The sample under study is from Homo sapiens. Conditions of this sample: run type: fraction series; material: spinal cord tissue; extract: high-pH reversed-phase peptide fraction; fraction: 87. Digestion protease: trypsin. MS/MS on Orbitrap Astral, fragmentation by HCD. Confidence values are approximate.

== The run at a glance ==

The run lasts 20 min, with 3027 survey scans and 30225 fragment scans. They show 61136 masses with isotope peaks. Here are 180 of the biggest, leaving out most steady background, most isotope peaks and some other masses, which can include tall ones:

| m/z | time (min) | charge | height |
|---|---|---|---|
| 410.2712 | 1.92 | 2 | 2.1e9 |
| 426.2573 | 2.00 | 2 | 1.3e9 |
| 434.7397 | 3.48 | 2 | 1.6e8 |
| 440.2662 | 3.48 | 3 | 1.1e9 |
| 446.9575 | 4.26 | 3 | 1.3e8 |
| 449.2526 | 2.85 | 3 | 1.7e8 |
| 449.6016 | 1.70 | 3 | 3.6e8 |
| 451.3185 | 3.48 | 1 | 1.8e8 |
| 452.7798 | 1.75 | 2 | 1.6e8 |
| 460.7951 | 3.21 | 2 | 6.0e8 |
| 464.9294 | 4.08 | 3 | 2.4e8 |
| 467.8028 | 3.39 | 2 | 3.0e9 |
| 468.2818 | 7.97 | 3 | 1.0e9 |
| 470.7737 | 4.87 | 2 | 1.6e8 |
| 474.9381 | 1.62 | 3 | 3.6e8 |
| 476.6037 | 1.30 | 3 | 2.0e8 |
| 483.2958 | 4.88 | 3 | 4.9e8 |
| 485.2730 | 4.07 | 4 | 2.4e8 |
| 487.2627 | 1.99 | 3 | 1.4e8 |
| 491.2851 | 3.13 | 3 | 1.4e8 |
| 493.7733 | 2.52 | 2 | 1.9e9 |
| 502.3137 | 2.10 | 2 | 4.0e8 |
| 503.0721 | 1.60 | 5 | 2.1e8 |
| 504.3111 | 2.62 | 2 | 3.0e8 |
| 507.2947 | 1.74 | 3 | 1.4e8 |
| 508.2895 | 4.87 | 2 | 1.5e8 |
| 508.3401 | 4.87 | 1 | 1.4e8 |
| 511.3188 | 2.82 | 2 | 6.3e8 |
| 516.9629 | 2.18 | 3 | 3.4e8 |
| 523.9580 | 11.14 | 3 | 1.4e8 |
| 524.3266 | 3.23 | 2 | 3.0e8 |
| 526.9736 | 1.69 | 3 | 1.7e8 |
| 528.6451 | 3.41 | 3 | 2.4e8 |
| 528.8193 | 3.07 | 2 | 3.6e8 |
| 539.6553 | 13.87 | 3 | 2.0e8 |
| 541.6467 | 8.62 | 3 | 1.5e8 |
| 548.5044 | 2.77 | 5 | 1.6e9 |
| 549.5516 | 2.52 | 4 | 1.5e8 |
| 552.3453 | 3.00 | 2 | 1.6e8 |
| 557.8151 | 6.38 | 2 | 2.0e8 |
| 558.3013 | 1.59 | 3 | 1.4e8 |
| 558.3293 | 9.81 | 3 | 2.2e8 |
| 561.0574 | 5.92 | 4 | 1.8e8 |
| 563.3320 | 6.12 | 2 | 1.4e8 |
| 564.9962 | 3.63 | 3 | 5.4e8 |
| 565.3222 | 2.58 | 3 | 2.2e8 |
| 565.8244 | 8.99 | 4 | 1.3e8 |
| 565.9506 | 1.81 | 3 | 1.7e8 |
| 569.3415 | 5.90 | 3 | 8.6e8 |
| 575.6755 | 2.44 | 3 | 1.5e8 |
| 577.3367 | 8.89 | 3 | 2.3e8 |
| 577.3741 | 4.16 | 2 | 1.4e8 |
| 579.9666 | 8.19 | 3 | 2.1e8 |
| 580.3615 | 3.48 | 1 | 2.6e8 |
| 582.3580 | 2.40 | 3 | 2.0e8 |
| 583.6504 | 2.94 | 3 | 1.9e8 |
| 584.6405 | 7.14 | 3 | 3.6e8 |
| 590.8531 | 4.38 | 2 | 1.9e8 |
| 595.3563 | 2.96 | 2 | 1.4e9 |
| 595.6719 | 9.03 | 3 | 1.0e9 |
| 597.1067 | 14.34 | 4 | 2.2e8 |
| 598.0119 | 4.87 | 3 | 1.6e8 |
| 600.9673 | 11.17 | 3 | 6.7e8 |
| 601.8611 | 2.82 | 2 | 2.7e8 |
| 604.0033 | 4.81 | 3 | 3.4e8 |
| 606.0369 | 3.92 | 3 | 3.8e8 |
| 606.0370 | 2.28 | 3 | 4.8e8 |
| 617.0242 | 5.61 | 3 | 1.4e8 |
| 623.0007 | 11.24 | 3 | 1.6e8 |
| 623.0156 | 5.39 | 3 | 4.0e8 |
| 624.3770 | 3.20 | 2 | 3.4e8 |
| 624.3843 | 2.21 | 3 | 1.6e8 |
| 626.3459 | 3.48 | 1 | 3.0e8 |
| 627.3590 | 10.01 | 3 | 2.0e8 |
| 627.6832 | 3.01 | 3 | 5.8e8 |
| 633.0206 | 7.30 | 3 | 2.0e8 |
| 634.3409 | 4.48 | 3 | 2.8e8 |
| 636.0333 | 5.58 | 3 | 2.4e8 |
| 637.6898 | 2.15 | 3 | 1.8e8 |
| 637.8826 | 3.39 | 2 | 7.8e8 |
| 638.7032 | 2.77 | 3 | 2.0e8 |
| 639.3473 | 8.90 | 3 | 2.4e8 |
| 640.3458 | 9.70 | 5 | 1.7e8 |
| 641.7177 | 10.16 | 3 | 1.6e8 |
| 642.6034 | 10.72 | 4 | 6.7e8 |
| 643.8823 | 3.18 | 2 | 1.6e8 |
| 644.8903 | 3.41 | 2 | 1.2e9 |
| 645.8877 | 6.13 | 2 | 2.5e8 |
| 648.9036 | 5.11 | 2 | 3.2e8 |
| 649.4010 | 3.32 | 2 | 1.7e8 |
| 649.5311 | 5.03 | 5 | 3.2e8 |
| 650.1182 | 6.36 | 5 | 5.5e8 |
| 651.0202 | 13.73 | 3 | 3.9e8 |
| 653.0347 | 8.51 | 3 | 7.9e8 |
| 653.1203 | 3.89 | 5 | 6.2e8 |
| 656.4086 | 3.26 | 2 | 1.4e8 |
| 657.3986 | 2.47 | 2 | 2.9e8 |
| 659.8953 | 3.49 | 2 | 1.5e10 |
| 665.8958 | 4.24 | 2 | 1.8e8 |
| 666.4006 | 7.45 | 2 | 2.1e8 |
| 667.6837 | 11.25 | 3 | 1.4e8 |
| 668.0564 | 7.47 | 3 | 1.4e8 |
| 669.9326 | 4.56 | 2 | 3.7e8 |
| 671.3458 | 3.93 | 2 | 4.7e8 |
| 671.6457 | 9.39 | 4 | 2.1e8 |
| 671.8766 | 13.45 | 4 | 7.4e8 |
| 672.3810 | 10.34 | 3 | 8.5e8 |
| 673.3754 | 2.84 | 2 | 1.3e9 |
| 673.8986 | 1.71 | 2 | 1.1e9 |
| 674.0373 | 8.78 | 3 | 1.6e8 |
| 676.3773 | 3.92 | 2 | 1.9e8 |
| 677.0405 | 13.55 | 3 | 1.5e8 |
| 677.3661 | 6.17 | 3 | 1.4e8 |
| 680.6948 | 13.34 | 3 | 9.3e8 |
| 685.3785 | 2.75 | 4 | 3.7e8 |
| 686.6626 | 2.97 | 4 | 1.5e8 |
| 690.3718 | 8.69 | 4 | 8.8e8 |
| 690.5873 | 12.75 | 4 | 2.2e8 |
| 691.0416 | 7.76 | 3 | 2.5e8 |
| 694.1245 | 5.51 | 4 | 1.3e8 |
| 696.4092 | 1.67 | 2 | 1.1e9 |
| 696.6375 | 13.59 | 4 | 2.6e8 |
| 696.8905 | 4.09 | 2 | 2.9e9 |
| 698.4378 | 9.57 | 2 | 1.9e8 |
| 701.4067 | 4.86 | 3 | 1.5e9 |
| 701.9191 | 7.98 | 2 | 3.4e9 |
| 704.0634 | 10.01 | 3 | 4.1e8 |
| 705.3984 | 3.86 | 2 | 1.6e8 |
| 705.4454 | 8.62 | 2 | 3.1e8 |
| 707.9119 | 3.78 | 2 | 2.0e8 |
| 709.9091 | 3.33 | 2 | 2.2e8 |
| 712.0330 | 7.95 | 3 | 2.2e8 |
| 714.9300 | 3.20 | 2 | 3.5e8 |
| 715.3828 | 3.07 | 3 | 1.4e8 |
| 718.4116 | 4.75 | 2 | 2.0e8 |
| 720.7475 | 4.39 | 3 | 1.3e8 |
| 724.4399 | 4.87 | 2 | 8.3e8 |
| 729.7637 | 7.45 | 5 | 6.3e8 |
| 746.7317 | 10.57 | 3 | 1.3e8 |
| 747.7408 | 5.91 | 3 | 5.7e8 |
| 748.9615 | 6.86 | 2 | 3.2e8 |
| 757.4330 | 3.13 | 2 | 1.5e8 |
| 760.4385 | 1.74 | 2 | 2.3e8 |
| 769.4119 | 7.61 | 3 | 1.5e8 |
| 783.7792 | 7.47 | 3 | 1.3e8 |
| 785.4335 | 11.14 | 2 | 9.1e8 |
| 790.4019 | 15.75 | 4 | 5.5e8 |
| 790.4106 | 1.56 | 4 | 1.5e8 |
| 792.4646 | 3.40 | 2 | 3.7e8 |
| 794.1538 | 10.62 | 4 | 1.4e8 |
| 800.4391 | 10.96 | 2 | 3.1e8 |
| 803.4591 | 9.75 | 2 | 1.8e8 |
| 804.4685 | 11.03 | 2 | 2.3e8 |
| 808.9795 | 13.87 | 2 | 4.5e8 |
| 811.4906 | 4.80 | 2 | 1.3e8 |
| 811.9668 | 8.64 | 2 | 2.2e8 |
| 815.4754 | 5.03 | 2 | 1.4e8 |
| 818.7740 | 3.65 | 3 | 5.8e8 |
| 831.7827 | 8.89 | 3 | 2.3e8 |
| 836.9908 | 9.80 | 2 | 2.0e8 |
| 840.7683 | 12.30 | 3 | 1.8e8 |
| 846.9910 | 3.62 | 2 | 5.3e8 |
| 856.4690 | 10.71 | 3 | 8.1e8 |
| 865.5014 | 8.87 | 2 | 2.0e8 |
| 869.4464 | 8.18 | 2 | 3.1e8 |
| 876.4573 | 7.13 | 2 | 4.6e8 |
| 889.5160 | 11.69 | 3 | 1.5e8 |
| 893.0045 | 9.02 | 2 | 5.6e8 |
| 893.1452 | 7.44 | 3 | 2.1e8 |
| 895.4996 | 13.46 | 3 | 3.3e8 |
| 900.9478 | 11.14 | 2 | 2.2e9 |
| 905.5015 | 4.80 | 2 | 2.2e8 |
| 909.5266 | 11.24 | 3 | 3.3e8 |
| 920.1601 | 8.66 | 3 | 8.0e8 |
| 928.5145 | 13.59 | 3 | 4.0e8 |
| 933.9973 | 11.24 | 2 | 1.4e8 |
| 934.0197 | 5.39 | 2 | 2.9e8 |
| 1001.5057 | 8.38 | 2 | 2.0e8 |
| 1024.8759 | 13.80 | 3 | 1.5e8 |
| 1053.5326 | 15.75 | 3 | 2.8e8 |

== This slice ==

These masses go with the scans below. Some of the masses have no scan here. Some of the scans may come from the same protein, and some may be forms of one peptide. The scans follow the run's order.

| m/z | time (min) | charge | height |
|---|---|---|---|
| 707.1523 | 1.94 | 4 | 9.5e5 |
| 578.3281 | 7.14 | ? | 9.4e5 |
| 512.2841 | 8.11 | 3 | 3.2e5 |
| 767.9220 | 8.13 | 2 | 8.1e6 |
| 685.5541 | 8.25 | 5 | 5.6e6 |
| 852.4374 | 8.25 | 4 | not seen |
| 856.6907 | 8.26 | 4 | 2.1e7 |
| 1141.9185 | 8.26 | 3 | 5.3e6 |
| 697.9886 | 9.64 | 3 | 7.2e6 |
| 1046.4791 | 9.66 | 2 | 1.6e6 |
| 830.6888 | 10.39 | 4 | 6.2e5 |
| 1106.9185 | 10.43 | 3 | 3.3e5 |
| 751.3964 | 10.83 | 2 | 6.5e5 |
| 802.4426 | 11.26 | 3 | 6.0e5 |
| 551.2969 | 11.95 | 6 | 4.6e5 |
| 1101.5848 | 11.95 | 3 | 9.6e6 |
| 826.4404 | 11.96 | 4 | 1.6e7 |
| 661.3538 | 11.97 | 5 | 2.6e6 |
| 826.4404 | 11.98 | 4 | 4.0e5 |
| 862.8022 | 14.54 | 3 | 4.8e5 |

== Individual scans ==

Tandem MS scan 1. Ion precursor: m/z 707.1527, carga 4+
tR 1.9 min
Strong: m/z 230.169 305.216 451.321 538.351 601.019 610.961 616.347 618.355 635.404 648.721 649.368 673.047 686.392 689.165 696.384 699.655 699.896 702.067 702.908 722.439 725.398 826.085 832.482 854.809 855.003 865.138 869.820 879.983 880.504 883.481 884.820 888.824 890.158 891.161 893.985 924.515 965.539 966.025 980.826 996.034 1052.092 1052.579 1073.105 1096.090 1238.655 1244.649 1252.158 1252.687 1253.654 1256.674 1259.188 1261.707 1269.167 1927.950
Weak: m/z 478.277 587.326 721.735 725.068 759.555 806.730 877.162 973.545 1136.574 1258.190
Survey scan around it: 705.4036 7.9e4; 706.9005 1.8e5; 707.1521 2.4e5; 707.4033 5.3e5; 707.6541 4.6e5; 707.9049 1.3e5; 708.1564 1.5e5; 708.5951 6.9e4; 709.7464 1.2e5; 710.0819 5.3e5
Best hit: [+304.2071]-K[+304.2071]GEAAAERPGEAAVASSPSK[+304.2071]
Conf.: 0.70
Close rivals: another sequence or form [0.30]
Fragment annotation: 635.40 -> y(3) | 538.35 -> y(2) | 702.91 -> p-NH3++++ | 649.37 -> b(14)+++ | 879.98 -> b(12)-NH3++ | 451.32 -> y(1) | 702.07 -> b(16)+++ | 1052.58 -> b(16)++ | 722.44 -> y(4) | 305.22 -> cleaved tag | 880.50 -> y(6) | 673.05 -> b(15)+++ | 1096.09 -> b(17)++ | 616.35 -> b(13)+++ | 973.55 -> b(14)++

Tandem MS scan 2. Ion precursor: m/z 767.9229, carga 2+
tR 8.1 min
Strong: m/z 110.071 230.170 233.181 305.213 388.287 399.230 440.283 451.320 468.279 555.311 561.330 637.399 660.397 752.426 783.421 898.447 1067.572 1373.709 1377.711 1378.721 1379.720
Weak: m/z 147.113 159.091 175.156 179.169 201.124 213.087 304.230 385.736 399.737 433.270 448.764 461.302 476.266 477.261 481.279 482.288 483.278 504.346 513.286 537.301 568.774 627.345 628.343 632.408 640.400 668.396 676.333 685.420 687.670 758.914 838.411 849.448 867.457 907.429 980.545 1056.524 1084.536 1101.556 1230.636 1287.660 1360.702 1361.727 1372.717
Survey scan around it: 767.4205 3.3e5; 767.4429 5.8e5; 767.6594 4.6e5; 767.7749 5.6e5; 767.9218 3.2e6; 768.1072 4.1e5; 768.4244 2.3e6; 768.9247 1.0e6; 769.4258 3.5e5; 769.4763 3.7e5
Best hit: [+304.2071]-YSLDDWK[+304.2071]
Conf.: 0.99
Fragment annotation: 637.40 -> y(2) | 898.45 -> b(5) | 451.32 -> y(1) | 468.28 -> b(1) | 305.21 -> cleaved tag | 752.43 -> y(3) | 783.42 -> b(4) | 440.28 -> a(1) | 555.31 -> b(2) | 1067.57 -> y(6) | 668.40 -> b(3) | 867.46 -> y(4) | 1084.54 -> b(6) | 980.55 -> y(5) | 758.91 -> p-H2O++ | 537.30 -> b(2)-H2O | 201.12 -> internal SL | 159.09 -> Imm-W | 640.40 -> a(3) | 849.45 -> y(4)-H2O

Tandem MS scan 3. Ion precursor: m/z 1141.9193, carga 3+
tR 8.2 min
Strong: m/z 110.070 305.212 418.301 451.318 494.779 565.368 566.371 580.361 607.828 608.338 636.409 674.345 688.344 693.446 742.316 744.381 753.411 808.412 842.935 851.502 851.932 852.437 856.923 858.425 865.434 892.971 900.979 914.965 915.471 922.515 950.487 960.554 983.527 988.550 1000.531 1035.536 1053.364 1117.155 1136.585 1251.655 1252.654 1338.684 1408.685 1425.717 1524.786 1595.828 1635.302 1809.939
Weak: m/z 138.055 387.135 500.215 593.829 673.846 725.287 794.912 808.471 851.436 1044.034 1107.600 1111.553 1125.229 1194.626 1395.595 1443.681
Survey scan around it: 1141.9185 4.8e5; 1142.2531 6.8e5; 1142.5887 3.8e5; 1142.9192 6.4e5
Best hit: [+304.2071]-LFATNHPEC[+57.0215]LQNVAVSSGSGQNDLEK[+304.2071]
Conf.: 0.99
Fragment annotation: 451.32 -> y(1) | 865.43 -> b(12)++ | 988.55 -> b(6) | 693.45 -> y(3) | 960.55 -> a(6) | 1425.72 -> y(11) | 418.30 -> b(1) | 851.50 -> b(5) | 950.49 -> b(14)++ | 494.78 -> b(6)++ | 607.83 -> b(8)++ | 922.52 -> y(5) | 580.36 -> y(2) | 744.38 -> b(10)++ | 305.21 -> cleaved tag | 1338.68 -> y(10) | 1408.69 -> y(11)-NH3 | 1252.65 -> y(9) iso1 | 808.41 -> b(11)++ | 110.07 -> Imm-H | 914.97 -> b(13)++ | 742.32 -> internal PEC[+57.0215]LQN | 1251.66 -> y(9) | 1595.83 -> y(13) | 856.92 -> b(12)-NH3++ | 1524.79 -> y(12) | 565.37 -> b(2) | 636.41 -> b(3) | 808.47 -> y(4) | 1107.60 -> y(7) | 387.14 -> internal PEC[+57.0215] | 500.22 -> internal PEC[+57.0215]L | 1194.63 -> y(8)

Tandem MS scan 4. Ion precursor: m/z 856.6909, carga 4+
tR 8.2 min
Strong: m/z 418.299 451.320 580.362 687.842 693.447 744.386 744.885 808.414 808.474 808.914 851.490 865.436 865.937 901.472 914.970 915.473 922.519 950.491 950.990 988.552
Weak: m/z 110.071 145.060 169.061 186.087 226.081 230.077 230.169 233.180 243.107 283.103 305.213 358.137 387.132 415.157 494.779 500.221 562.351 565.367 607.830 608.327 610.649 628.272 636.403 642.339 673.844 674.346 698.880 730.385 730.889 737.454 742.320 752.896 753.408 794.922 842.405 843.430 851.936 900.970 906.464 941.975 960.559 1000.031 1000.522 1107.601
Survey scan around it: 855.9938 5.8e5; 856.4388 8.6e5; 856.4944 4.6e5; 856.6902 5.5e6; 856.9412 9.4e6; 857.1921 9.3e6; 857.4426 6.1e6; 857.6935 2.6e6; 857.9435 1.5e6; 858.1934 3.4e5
The same neutral mass as scan 3, at another charge and at about the same time. Shared peaks include that scan's b(13)++, b(14)++, y(1), y(2), y(3), y(4), y(5) and y(7).
Best hit: [+304.2071]-LFATNHPEC[+57.0215]LQNVAVSSGSGQNDLEK[+304.2071]
Conf.: 0.99
Fragment annotation: 865.94 -> b(12)++ iso1 | 451.32 -> y(1) | 580.36 -> y(2) | 865.44 -> b(12)++ | 808.91 -> b(11)++ iso1 | 687.84 -> b(9)++ | 915.47 -> b(13)++ iso1 | 950.99 -> b(14)++ iso1 | 808.41 -> b(11)++ | 693.45 -> y(3) | 914.97 -> b(13)++ | 988.55 -> b(6) | 744.89 -> b(10)++ iso1 | 744.39 -> b(10)++ | 851.49 -> b(5) | 950.49 -> b(14)++ | 808.47 -> y(4) | 922.52 -> y(5) | 418.30 -> b(1) | 608.33 -> b(8)++ iso1 | 562.35 -> y(2)-H2O | 960.56 -> a(6) | 607.83 -> b(8)++ | 305.21 -> cleaved tag | 186.09 -> internal GQ | 628.27 -> internal PEC[+57.0215]LQ | 110.07 -> Imm-H | 906.46 -> b(13)-NH3++ | 941.98 -> b(14)-NH3++ | 742.32 -> internal PEC[+57.0215]LQN | 387.13 -> internal PEC[+57.0215] | 1107.60 -> y(7) | 145.06 -> internal SG | 636.40 -> b(3) | 230.08 -> internal ND | 494.78 -> b(6)++ | 358.14 -> internal QND | 500.22 -> internal PEC[+57.0215]L | 243.11 -> internal QN | 1000.03 -> b(15)++ | 737.45 -> b(4) | 565.37 -> b(2) | 415.16 -> internal GQND

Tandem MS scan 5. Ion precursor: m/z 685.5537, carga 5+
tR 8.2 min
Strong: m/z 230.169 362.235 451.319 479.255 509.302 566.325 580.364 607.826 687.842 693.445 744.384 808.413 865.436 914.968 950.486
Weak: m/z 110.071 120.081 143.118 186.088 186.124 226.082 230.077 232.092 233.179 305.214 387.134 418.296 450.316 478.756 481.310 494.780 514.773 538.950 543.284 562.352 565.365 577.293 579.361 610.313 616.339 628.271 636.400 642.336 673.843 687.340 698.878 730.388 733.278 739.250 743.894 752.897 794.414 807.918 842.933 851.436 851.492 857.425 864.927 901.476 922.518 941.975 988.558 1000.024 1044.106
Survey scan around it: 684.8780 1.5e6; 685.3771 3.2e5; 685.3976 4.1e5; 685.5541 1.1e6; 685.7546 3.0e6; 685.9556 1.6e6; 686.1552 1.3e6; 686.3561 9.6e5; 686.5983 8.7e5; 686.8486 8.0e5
Same neutral mass as scan 4, at another charge and at about the same time. Shared peaks include that scan's b(12)++, b(13)++, b(14)++, b(15)++, y(1), y(2), y(3) and y(5).
Best hit: [+304.2071]-LFATNHPEC[+57.0215]LQNVAVSSGSGQNDLEK[+304.2071]
Conf.: 0.99
Fragment annotation: 865.44 -> b(12)++ | 451.32 -> y(1) | 580.36 -> y(2) | 808.41 -> b(11)++ | 687.84 -> b(9)++ | 744.38 -> b(10)++ | 914.97 -> b(13)++ | 950.49 -> b(14)++ | 693.45 -> y(3) | 607.83 -> b(8)++ | 922.52 -> y(5) | 988.56 -> b(6) | 186.09 -> internal GQ | 305.21 -> cleaved tag | 851.49 -> b(5) | 562.35 -> y(2)-H2O | 628.27 -> internal PEC[+57.0215]LQ | 565.37 -> b(2) | 387.13 -> internal PEC[+57.0215] | 418.30 -> b(1) | 494.78 -> b(6)++ | 230.08 -> internal ND | 120.08 -> Imm-F | 1000.02 -> b(15)++ | 636.40 -> b(3) | 110.07 -> Imm-H | 941.98 -> b(14)-NH3++ | 232.09 -> internal SSG

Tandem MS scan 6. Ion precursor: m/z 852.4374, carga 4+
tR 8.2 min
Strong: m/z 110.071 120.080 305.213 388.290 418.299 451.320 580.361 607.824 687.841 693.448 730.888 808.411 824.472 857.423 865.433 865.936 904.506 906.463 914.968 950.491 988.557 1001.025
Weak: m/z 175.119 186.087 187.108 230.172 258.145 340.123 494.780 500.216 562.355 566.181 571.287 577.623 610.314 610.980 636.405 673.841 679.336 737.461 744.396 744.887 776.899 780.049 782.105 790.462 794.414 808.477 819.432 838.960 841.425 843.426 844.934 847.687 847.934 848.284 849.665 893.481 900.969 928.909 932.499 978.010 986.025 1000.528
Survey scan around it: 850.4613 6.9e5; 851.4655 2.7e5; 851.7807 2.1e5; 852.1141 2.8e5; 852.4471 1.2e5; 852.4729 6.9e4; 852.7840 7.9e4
Best hit: no reliable match

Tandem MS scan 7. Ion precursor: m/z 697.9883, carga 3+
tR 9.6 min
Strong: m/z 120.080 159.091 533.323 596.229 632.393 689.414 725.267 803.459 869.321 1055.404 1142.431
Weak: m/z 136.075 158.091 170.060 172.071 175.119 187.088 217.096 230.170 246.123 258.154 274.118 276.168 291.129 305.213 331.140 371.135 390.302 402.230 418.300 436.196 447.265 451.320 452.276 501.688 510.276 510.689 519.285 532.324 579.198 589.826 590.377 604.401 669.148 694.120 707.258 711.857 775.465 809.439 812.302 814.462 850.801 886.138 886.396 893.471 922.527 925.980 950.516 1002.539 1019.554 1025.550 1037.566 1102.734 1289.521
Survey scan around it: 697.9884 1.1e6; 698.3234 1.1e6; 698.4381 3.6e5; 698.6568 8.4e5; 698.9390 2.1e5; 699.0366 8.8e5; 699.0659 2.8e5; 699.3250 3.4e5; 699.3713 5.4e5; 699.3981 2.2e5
Best hit: [+304.2071]-LDVGNFSWGSEC[+57.0215]C[+57.0215]TR
Conf.: 0.99
Fragment annotation: 869.32 -> y(7) | 120.08 -> Imm-F | 159.09 -> Imm-W | 803.46 -> b(5) | 533.32 -> b(2) | 689.41 -> b(4) | 1055.40 -> y(8) | 632.39 -> b(3) | 1142.43 -> y(9) | 725.27 -> y(5) | 596.23 -> y(4) | 418.30 -> b(1) | 175.12 -> y(1) | 775.47 -> a(5) | 1037.57 -> b(7) | 812.30 -> y(6) | 246.12 -> internal SW-CO | 258.15 -> y(2)-H2O | 579.20 -> y(4)-NH3 | 436.20 -> y(3) | 950.52 -> b(6) | 390.30 -> a(1) | 1289.52 -> y(10) | 274.12 -> internal SW | 158.09 -> y(1)-NH3 | 172.07 -> internal GN | 305.21 -> cleaved tag | 707.26 -> y(5)-H2O | 1019.55 -> b(7)-H2O | 276.17 -> y(2) | 331.14 -> internal SWG | 604.40 -> a(3) | 922.53 -> a(6)

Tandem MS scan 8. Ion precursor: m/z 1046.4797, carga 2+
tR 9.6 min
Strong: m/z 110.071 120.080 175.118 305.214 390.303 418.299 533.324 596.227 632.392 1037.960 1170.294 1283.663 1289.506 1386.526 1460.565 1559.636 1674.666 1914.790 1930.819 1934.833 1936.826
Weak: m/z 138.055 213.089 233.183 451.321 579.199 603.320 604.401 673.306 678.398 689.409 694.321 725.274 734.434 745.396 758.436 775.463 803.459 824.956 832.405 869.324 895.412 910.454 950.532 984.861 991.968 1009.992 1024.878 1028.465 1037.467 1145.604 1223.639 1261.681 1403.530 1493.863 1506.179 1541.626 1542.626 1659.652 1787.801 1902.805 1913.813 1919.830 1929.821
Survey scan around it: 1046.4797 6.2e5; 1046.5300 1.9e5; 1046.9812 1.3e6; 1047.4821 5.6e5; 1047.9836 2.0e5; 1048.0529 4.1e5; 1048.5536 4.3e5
The same neutral mass as scan 7, at another charge and at about the same time. Recurring here: scan 7's b(4), b(5), b(6), y(1), y(4), y(5), y(7) and y(10).
Best hit: [+304.2071]-LDVGNFSWGSEC[+57.0215]C[+57.0215]TR
Conf.: 0.99
Fragment annotation: 533.32 -> b(2) | 1559.64 -> y(13) | 390.30 -> a(1) | 1460.57 -> y(12) | 418.30 -> b(1) | 1289.51 -> y(10) | 1037.96 -> p-NH3++ | 1674.67 -> y(14) | 632.39 -> b(3) | 120.08 -> Imm-F | 175.12 -> y(1) | 305.21 -> cleaved tag | 1386.53 -> y(11)-NH3 | 596.23 -> y(4) | 1542.63 -> y(13)-NH3 | 604.40 -> a(3) | 775.46 -> a(5) | 1037.47 -> p-H2O++ | 803.46 -> b(5) | 1541.63 -> y(13)-H2O | 1403.53 -> y(11) | 579.20 -> y(4)-NH3 | 1223.64 -> b(8) | 725.27 -> y(5) | 869.32 -> y(7) | 689.41 -> b(4) | 950.53 -> b(6)

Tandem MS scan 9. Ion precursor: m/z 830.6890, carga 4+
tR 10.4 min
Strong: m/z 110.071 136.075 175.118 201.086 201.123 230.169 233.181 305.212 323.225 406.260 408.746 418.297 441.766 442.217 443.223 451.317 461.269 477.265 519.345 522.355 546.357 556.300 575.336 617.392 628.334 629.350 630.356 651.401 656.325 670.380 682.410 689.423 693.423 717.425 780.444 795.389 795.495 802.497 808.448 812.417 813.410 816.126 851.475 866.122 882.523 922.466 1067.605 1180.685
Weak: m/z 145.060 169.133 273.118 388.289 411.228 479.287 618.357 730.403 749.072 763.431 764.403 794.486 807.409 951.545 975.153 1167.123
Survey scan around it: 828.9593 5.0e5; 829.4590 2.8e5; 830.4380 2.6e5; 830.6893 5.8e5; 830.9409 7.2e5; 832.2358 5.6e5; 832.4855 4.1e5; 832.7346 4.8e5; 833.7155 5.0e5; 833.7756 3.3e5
Best hit: [+304.2071]-TIYISGQIGM[+15.9949]DPSSGQLVSGGVAEEAK[+304.2071] with an M+1 precursor
Conf.: 0.70
Close rivals: [+304.2071]-TIYISGQIGMDP[+15.9949]SSGQLVSGGVAEEAK[+304.2071] with an M+1 precursor [0.20]
Same sequence; the site is what is uncertain.
Fragment annotation under the best match: 451.32 -> y(1) | 682.41 -> b(3) | 1067.61 -> b(7) | 522.36 -> y(2) | 851.48 -> y(5) | 795.50 -> b(4) | 305.21 -> cleaved tag | 780.44 -> y(4) | 519.35 -> b(2) | 136.08 -> Imm-Y | 406.26 -> b(1) | 882.52 -> b(5) | 651.40 -> y(3) | 1180.69 -> b(8) | 273.12 -> internal SGQ

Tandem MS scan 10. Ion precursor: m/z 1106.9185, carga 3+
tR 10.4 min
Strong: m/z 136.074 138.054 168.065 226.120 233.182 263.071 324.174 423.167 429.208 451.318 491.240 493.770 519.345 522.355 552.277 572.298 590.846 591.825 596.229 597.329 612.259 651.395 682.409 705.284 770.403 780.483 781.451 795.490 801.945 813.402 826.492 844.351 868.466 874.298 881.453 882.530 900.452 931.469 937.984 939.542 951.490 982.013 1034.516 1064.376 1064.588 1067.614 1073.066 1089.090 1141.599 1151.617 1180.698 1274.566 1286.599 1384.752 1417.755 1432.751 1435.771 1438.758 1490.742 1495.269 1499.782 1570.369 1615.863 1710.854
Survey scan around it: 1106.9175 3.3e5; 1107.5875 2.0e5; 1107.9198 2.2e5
Best hit: [+304.2071]-TIYISGQIGM[+15.9949]DPSSGQLVSGGVAEEAK[+304.2071]
Conf.: 0.99
Fragment annotation: 451.32 -> y(1) | 1180.70 -> b(8) | 1064.59 -> y(8) | 795.49 -> b(4) | 519.35 -> b(2) | 522.36 -> y(2) | 1151.62 -> y(9) | 1384.75 -> b(10) | 1067.61 -> b(7) | 1499.78 -> b(11) | 882.53 -> b(5) | 682.41 -> b(3) | 136.07 -> Imm-Y | 1435.77 -> b(11)-CH4SO | 651.40 -> y(3) | 939.54 -> b(6)

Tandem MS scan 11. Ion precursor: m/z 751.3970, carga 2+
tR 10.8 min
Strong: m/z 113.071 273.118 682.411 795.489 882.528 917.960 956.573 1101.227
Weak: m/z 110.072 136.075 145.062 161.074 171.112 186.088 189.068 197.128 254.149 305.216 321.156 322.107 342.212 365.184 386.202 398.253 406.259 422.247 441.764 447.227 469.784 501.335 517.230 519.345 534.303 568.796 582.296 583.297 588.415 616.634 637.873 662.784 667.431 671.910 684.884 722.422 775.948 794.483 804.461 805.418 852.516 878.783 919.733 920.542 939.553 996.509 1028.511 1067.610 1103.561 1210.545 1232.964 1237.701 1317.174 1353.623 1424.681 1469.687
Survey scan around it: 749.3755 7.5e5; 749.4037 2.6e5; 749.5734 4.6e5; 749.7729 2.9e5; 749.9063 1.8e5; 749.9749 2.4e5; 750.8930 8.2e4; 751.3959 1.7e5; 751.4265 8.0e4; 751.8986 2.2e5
Relative to scan 10, this peptide measures about 1816.95 Da lighter. Shared peaks include that scan's b(2), b(3), b(4), b(5), b(6) and b(7).
Best hit: [+304.2071]-TIYISGQIGMD
Conf.: 0.99
Fragment annotation: 682.41 -> b(3) | 795.49 -> b(4) | 273.12 -> internal SGQ | 882.53 -> b(5) | 519.35 -> b(2) | 1067.61 -> b(7) | 406.26 -> b(1) | 939.55 -> b(6) | 322.11 -> y(3) | 501.34 -> b(2)-H2O | 1237.70 -> b(9) | 136.08 -> Imm-Y | 386.20 -> internal ISGQ | 305.22 -> cleaved tag

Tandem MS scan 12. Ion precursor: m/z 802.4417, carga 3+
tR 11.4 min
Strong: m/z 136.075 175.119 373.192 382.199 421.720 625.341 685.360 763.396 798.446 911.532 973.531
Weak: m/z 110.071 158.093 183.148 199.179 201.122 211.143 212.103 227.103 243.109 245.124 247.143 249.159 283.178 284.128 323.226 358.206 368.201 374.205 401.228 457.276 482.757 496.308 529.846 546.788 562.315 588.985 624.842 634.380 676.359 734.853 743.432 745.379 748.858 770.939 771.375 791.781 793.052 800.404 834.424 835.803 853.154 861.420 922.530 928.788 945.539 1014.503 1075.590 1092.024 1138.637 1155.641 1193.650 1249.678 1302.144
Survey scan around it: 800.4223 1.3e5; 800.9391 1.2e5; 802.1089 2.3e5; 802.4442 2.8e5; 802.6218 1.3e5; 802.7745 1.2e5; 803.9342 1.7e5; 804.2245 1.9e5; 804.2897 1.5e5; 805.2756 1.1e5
Best hit: [+304.2071]-EQNSPIYISRIIPGGVAER with an M+2 precursor
Conf.: 0.55
Close rivals: [+304.2071]-EQNSPIYISRIIPGGIADR with an M+2 precursor [0.35]
The evidence is split between these peptides.
Fragment annotation under the best match: 685.36 -> y(7) | 136.08 -> Imm-Y | 763.40 -> b(4) | 798.45 -> y(8) | 973.53 -> b(6) | 175.12 -> y(1) | 911.53 -> y(9) | 211.14 -> internal PI | 945.54 -> a(6) | 676.36 -> b(3) | 158.09 -> y(1)-NH3 | 745.38 -> b(4)-H2O | 1249.68 -> b(8) | 634.38 -> y(12)++ | 201.12 -> internal IS | 562.32 -> b(2) | 212.10 -> internal PGG | 183.15 -> internal PI-CO | 243.11 -> internal QN | 374.21 -> internal PIY

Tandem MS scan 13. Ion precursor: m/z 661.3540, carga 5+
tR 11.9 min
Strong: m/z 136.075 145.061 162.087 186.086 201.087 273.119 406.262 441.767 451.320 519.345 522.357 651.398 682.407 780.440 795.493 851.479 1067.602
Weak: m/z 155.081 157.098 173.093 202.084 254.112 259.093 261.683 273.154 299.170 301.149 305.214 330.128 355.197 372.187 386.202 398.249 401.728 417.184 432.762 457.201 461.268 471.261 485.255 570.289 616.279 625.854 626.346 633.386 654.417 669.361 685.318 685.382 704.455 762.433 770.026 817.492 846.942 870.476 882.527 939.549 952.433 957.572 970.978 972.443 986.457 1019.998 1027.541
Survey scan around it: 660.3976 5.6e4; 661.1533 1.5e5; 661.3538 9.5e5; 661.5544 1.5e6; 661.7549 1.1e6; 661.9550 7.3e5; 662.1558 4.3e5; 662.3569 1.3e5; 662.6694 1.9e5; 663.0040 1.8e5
Compared with scan 10, this peptide measures about 16.00 Da lighter. Recurring here: that scan's b(3), b(4), b(5), b(6), b(7), y(1), y(2) and y(3).
Best hit: [+304.2071]-TIYISGQIGMDPSSGQLVSGGVAEEAK[+304.2071]
Conf.: 0.99
Fragment annotation: 451.32 -> y(1) | 682.41 -> b(3) | 522.36 -> y(2) | 795.49 -> b(4) | 519.35 -> b(2) | 651.40 -> y(3) | 273.12 -> internal SGQ | 1067.60 -> b(7) | 851.48 -> y(5) | 136.08 -> Imm-Y | 145.06 -> internal SG | 186.09 -> internal GQ | 406.26 -> b(1) | 780.44 -> y(4) | 201.09 -> internal AE | 882.53 -> b(5) | 301.15 -> internal VSGG | 570.29 -> internal PSSGQL | 173.09 -> internal AE-CO | 202.08 -> internal SGG | 457.20 -> internal PSSGQ | 939.55 -> b(6) | 633.39 -> y(3)-H2O | 261.68 -> y(2)++ | 386.20 -> internal ISGQ | 625.85 -> y(10)++ | 330.13 -> internal AEE | 305.21 -> cleaved tag | 654.42 -> a(3) | 157.10 -> internal GV | 299.17 -> internal GQI | 762.43 -> y(4)-H2O | 259.09 -> internal EE

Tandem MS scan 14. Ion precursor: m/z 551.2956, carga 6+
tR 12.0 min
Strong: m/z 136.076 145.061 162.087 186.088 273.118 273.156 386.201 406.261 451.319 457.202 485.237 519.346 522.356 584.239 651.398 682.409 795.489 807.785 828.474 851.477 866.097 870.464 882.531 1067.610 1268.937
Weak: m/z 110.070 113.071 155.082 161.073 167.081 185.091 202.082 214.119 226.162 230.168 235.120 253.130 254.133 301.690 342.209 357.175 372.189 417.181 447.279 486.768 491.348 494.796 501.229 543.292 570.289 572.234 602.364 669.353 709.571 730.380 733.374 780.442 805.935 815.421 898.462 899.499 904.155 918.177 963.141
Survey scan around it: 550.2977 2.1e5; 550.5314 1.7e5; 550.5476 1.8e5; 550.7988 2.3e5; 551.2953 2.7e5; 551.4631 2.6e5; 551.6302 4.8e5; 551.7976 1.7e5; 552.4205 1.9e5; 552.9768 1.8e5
Same neutral mass as scan 13, in a different charge state and at about the same time. Shared peaks include that scan's b(4), b(5), b(7), y(1), y(2), y(3), y(4) and y(5).
Best hit: [+304.2071]-TIYISGQIGMDPSSGQLVSGGVAEEAK[+304.2071]
Conf.: 0.90
Fragment annotation: 451.32 -> y(1) | 682.41 -> b(3) | 136.08 -> Imm-Y | 519.35 -> b(2) | 522.36 -> y(2) | 795.49 -> b(4) | 651.40 -> y(3) | 882.53 -> b(5) | 273.12 -> internal SGQ | 1067.61 -> b(7) | 406.26 -> b(1) | 386.20 -> internal ISGQ | 145.06 -> internal SG | 851.48 -> y(5) | 186.09 -> internal GQ | 457.20 -> internal PSSGQ | 780.44 -> y(4) | 417.18 -> internal IGMD | 185.09 -> internal PS | 202.08 -> internal SGG | 226.16 -> y(1)++ | 167.08 -> internal PS-H2O | 491.35 -> a(2) | 214.12 -> internal GGV | 357.18 -> internal GVAE | 570.29 -> internal PSSGQL

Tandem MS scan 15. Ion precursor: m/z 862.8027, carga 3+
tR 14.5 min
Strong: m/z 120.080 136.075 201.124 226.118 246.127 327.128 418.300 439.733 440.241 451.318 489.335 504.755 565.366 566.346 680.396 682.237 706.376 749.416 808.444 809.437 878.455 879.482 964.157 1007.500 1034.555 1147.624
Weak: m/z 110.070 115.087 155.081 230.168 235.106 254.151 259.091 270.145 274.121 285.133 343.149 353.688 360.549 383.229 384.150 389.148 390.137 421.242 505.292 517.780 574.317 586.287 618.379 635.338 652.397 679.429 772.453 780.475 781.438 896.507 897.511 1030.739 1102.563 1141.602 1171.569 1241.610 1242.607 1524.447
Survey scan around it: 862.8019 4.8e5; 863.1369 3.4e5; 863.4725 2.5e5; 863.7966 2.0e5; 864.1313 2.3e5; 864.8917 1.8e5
Best hit: [+304.2071]-LFDEPQLASLC[+57.0215]LDTIDK[+304.2071]
Conf.: 0.99
Fragment annotation: 809.44 -> b(4) | 566.35 -> y(2) | 451.32 -> y(1) | 1034.56 -> b(6) | 565.37 -> b(2) | 120.08 -> Imm-F | 680.40 -> b(3) | 418.30 -> b(1) | 1147.62 -> b(7) | 652.40 -> a(3) | 780.48 -> y(4) | 781.44 -> a(4) | 679.43 -> y(3) | 389.15 -> internal C[+57.0215]LD

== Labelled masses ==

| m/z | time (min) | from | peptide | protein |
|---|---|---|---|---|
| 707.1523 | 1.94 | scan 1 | [+304.2071]-K[+304.2071]GEAAAERPGEAAVASSPSK[+304.2071] (uncertain) | MARCKS, if the peptide is right |
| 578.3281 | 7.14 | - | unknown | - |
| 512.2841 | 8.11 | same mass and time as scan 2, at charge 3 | [+304.2071]-YSLDDWK[+304.2071] | GMPR |
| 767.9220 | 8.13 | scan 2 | [+304.2071]-YSLDDWK[+304.2071] | GMPR |
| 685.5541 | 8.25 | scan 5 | [+304.2071]-LFATNHPEC[+57.0215]LQNVAVSSGSGQNDLEK[+304.2071] | GMPR |
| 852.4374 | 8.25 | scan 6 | unknown | - |
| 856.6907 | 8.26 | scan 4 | [+304.2071]-LFATNHPEC[+57.0215]LQNVAVSSGSGQNDLEK[+304.2071] | GMPR |
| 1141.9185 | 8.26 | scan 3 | [+304.2071]-LFATNHPEC[+57.0215]LQNVAVSSGSGQNDLEK[+304.2071] | GMPR |
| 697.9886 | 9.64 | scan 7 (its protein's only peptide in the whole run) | [+304.2071]-LDVGNFSWGSEC[+57.0215]C[+57.0215]TR | RPS8 (rests on one peptide) |
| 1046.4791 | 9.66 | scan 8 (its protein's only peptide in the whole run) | [+304.2071]-LDVGNFSWGSEC[+57.0215]C[+57.0215]TR | RPS8 (rests on one peptide) |
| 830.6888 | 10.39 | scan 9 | [+304.2071]-TIYISGQIGM[+15.9949]DPSSGQLVSGGVAEEAK[+304.2071] with an M+1 precursor (site uncertain) | RIDA |
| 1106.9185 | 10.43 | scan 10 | [+304.2071]-TIYISGQIGM[+15.9949]DPSSGQLVSGGVAEEAK[+304.2071] | RIDA |
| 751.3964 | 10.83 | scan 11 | [+304.2071]-TIYISGQIGMD | RIDA |
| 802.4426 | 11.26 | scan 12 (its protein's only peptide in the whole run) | [+304.2071]-EQNSPIYISRIIPGGVAER with an M+2 precursor (uncertain) | LIN7A, if the peptide is right (rests on one peptide) |
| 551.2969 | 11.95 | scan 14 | [+304.2071]-TIYISGQIGMDPSSGQLVSGGVAEEAK[+304.2071] | RIDA |
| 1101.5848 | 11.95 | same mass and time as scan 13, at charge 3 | [+304.2071]-TIYISGQIGMDPSSGQLVSGGVAEEAK[+304.2071] | RIDA |
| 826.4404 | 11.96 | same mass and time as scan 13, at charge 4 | [+304.2071]-TIYISGQIGMDPSSGQLVSGGVAEEAK[+304.2071] | RIDA |
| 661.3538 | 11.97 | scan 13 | [+304.2071]-TIYISGQIGMDPSSGQLVSGGVAEEAK[+304.2071] | RIDA |
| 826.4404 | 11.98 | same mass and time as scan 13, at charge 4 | [+304.2071]-TIYISGQIGMDPSSGQLVSGGVAEEAK[+304.2071] | RIDA |
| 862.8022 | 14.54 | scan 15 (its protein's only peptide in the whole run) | [+304.2071]-LFDEPQLASLC[+57.0215]LDTIDK[+304.2071] | BTBD1 (rests on one peptide) |

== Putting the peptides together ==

- Scans 2, 3, 4 and 5: 2 peptides of GMP reductase 1 (GMPR, P36959). These scans cover residues 80-112 of its 345 residues.
- Scans 9, 10, 11, 13 and 14: 2 peptides of 2-iminobutanoate/2-iminopropanoate deaminase (RIDA, P52758). These scans cover residues 30-56 of its 137 residues.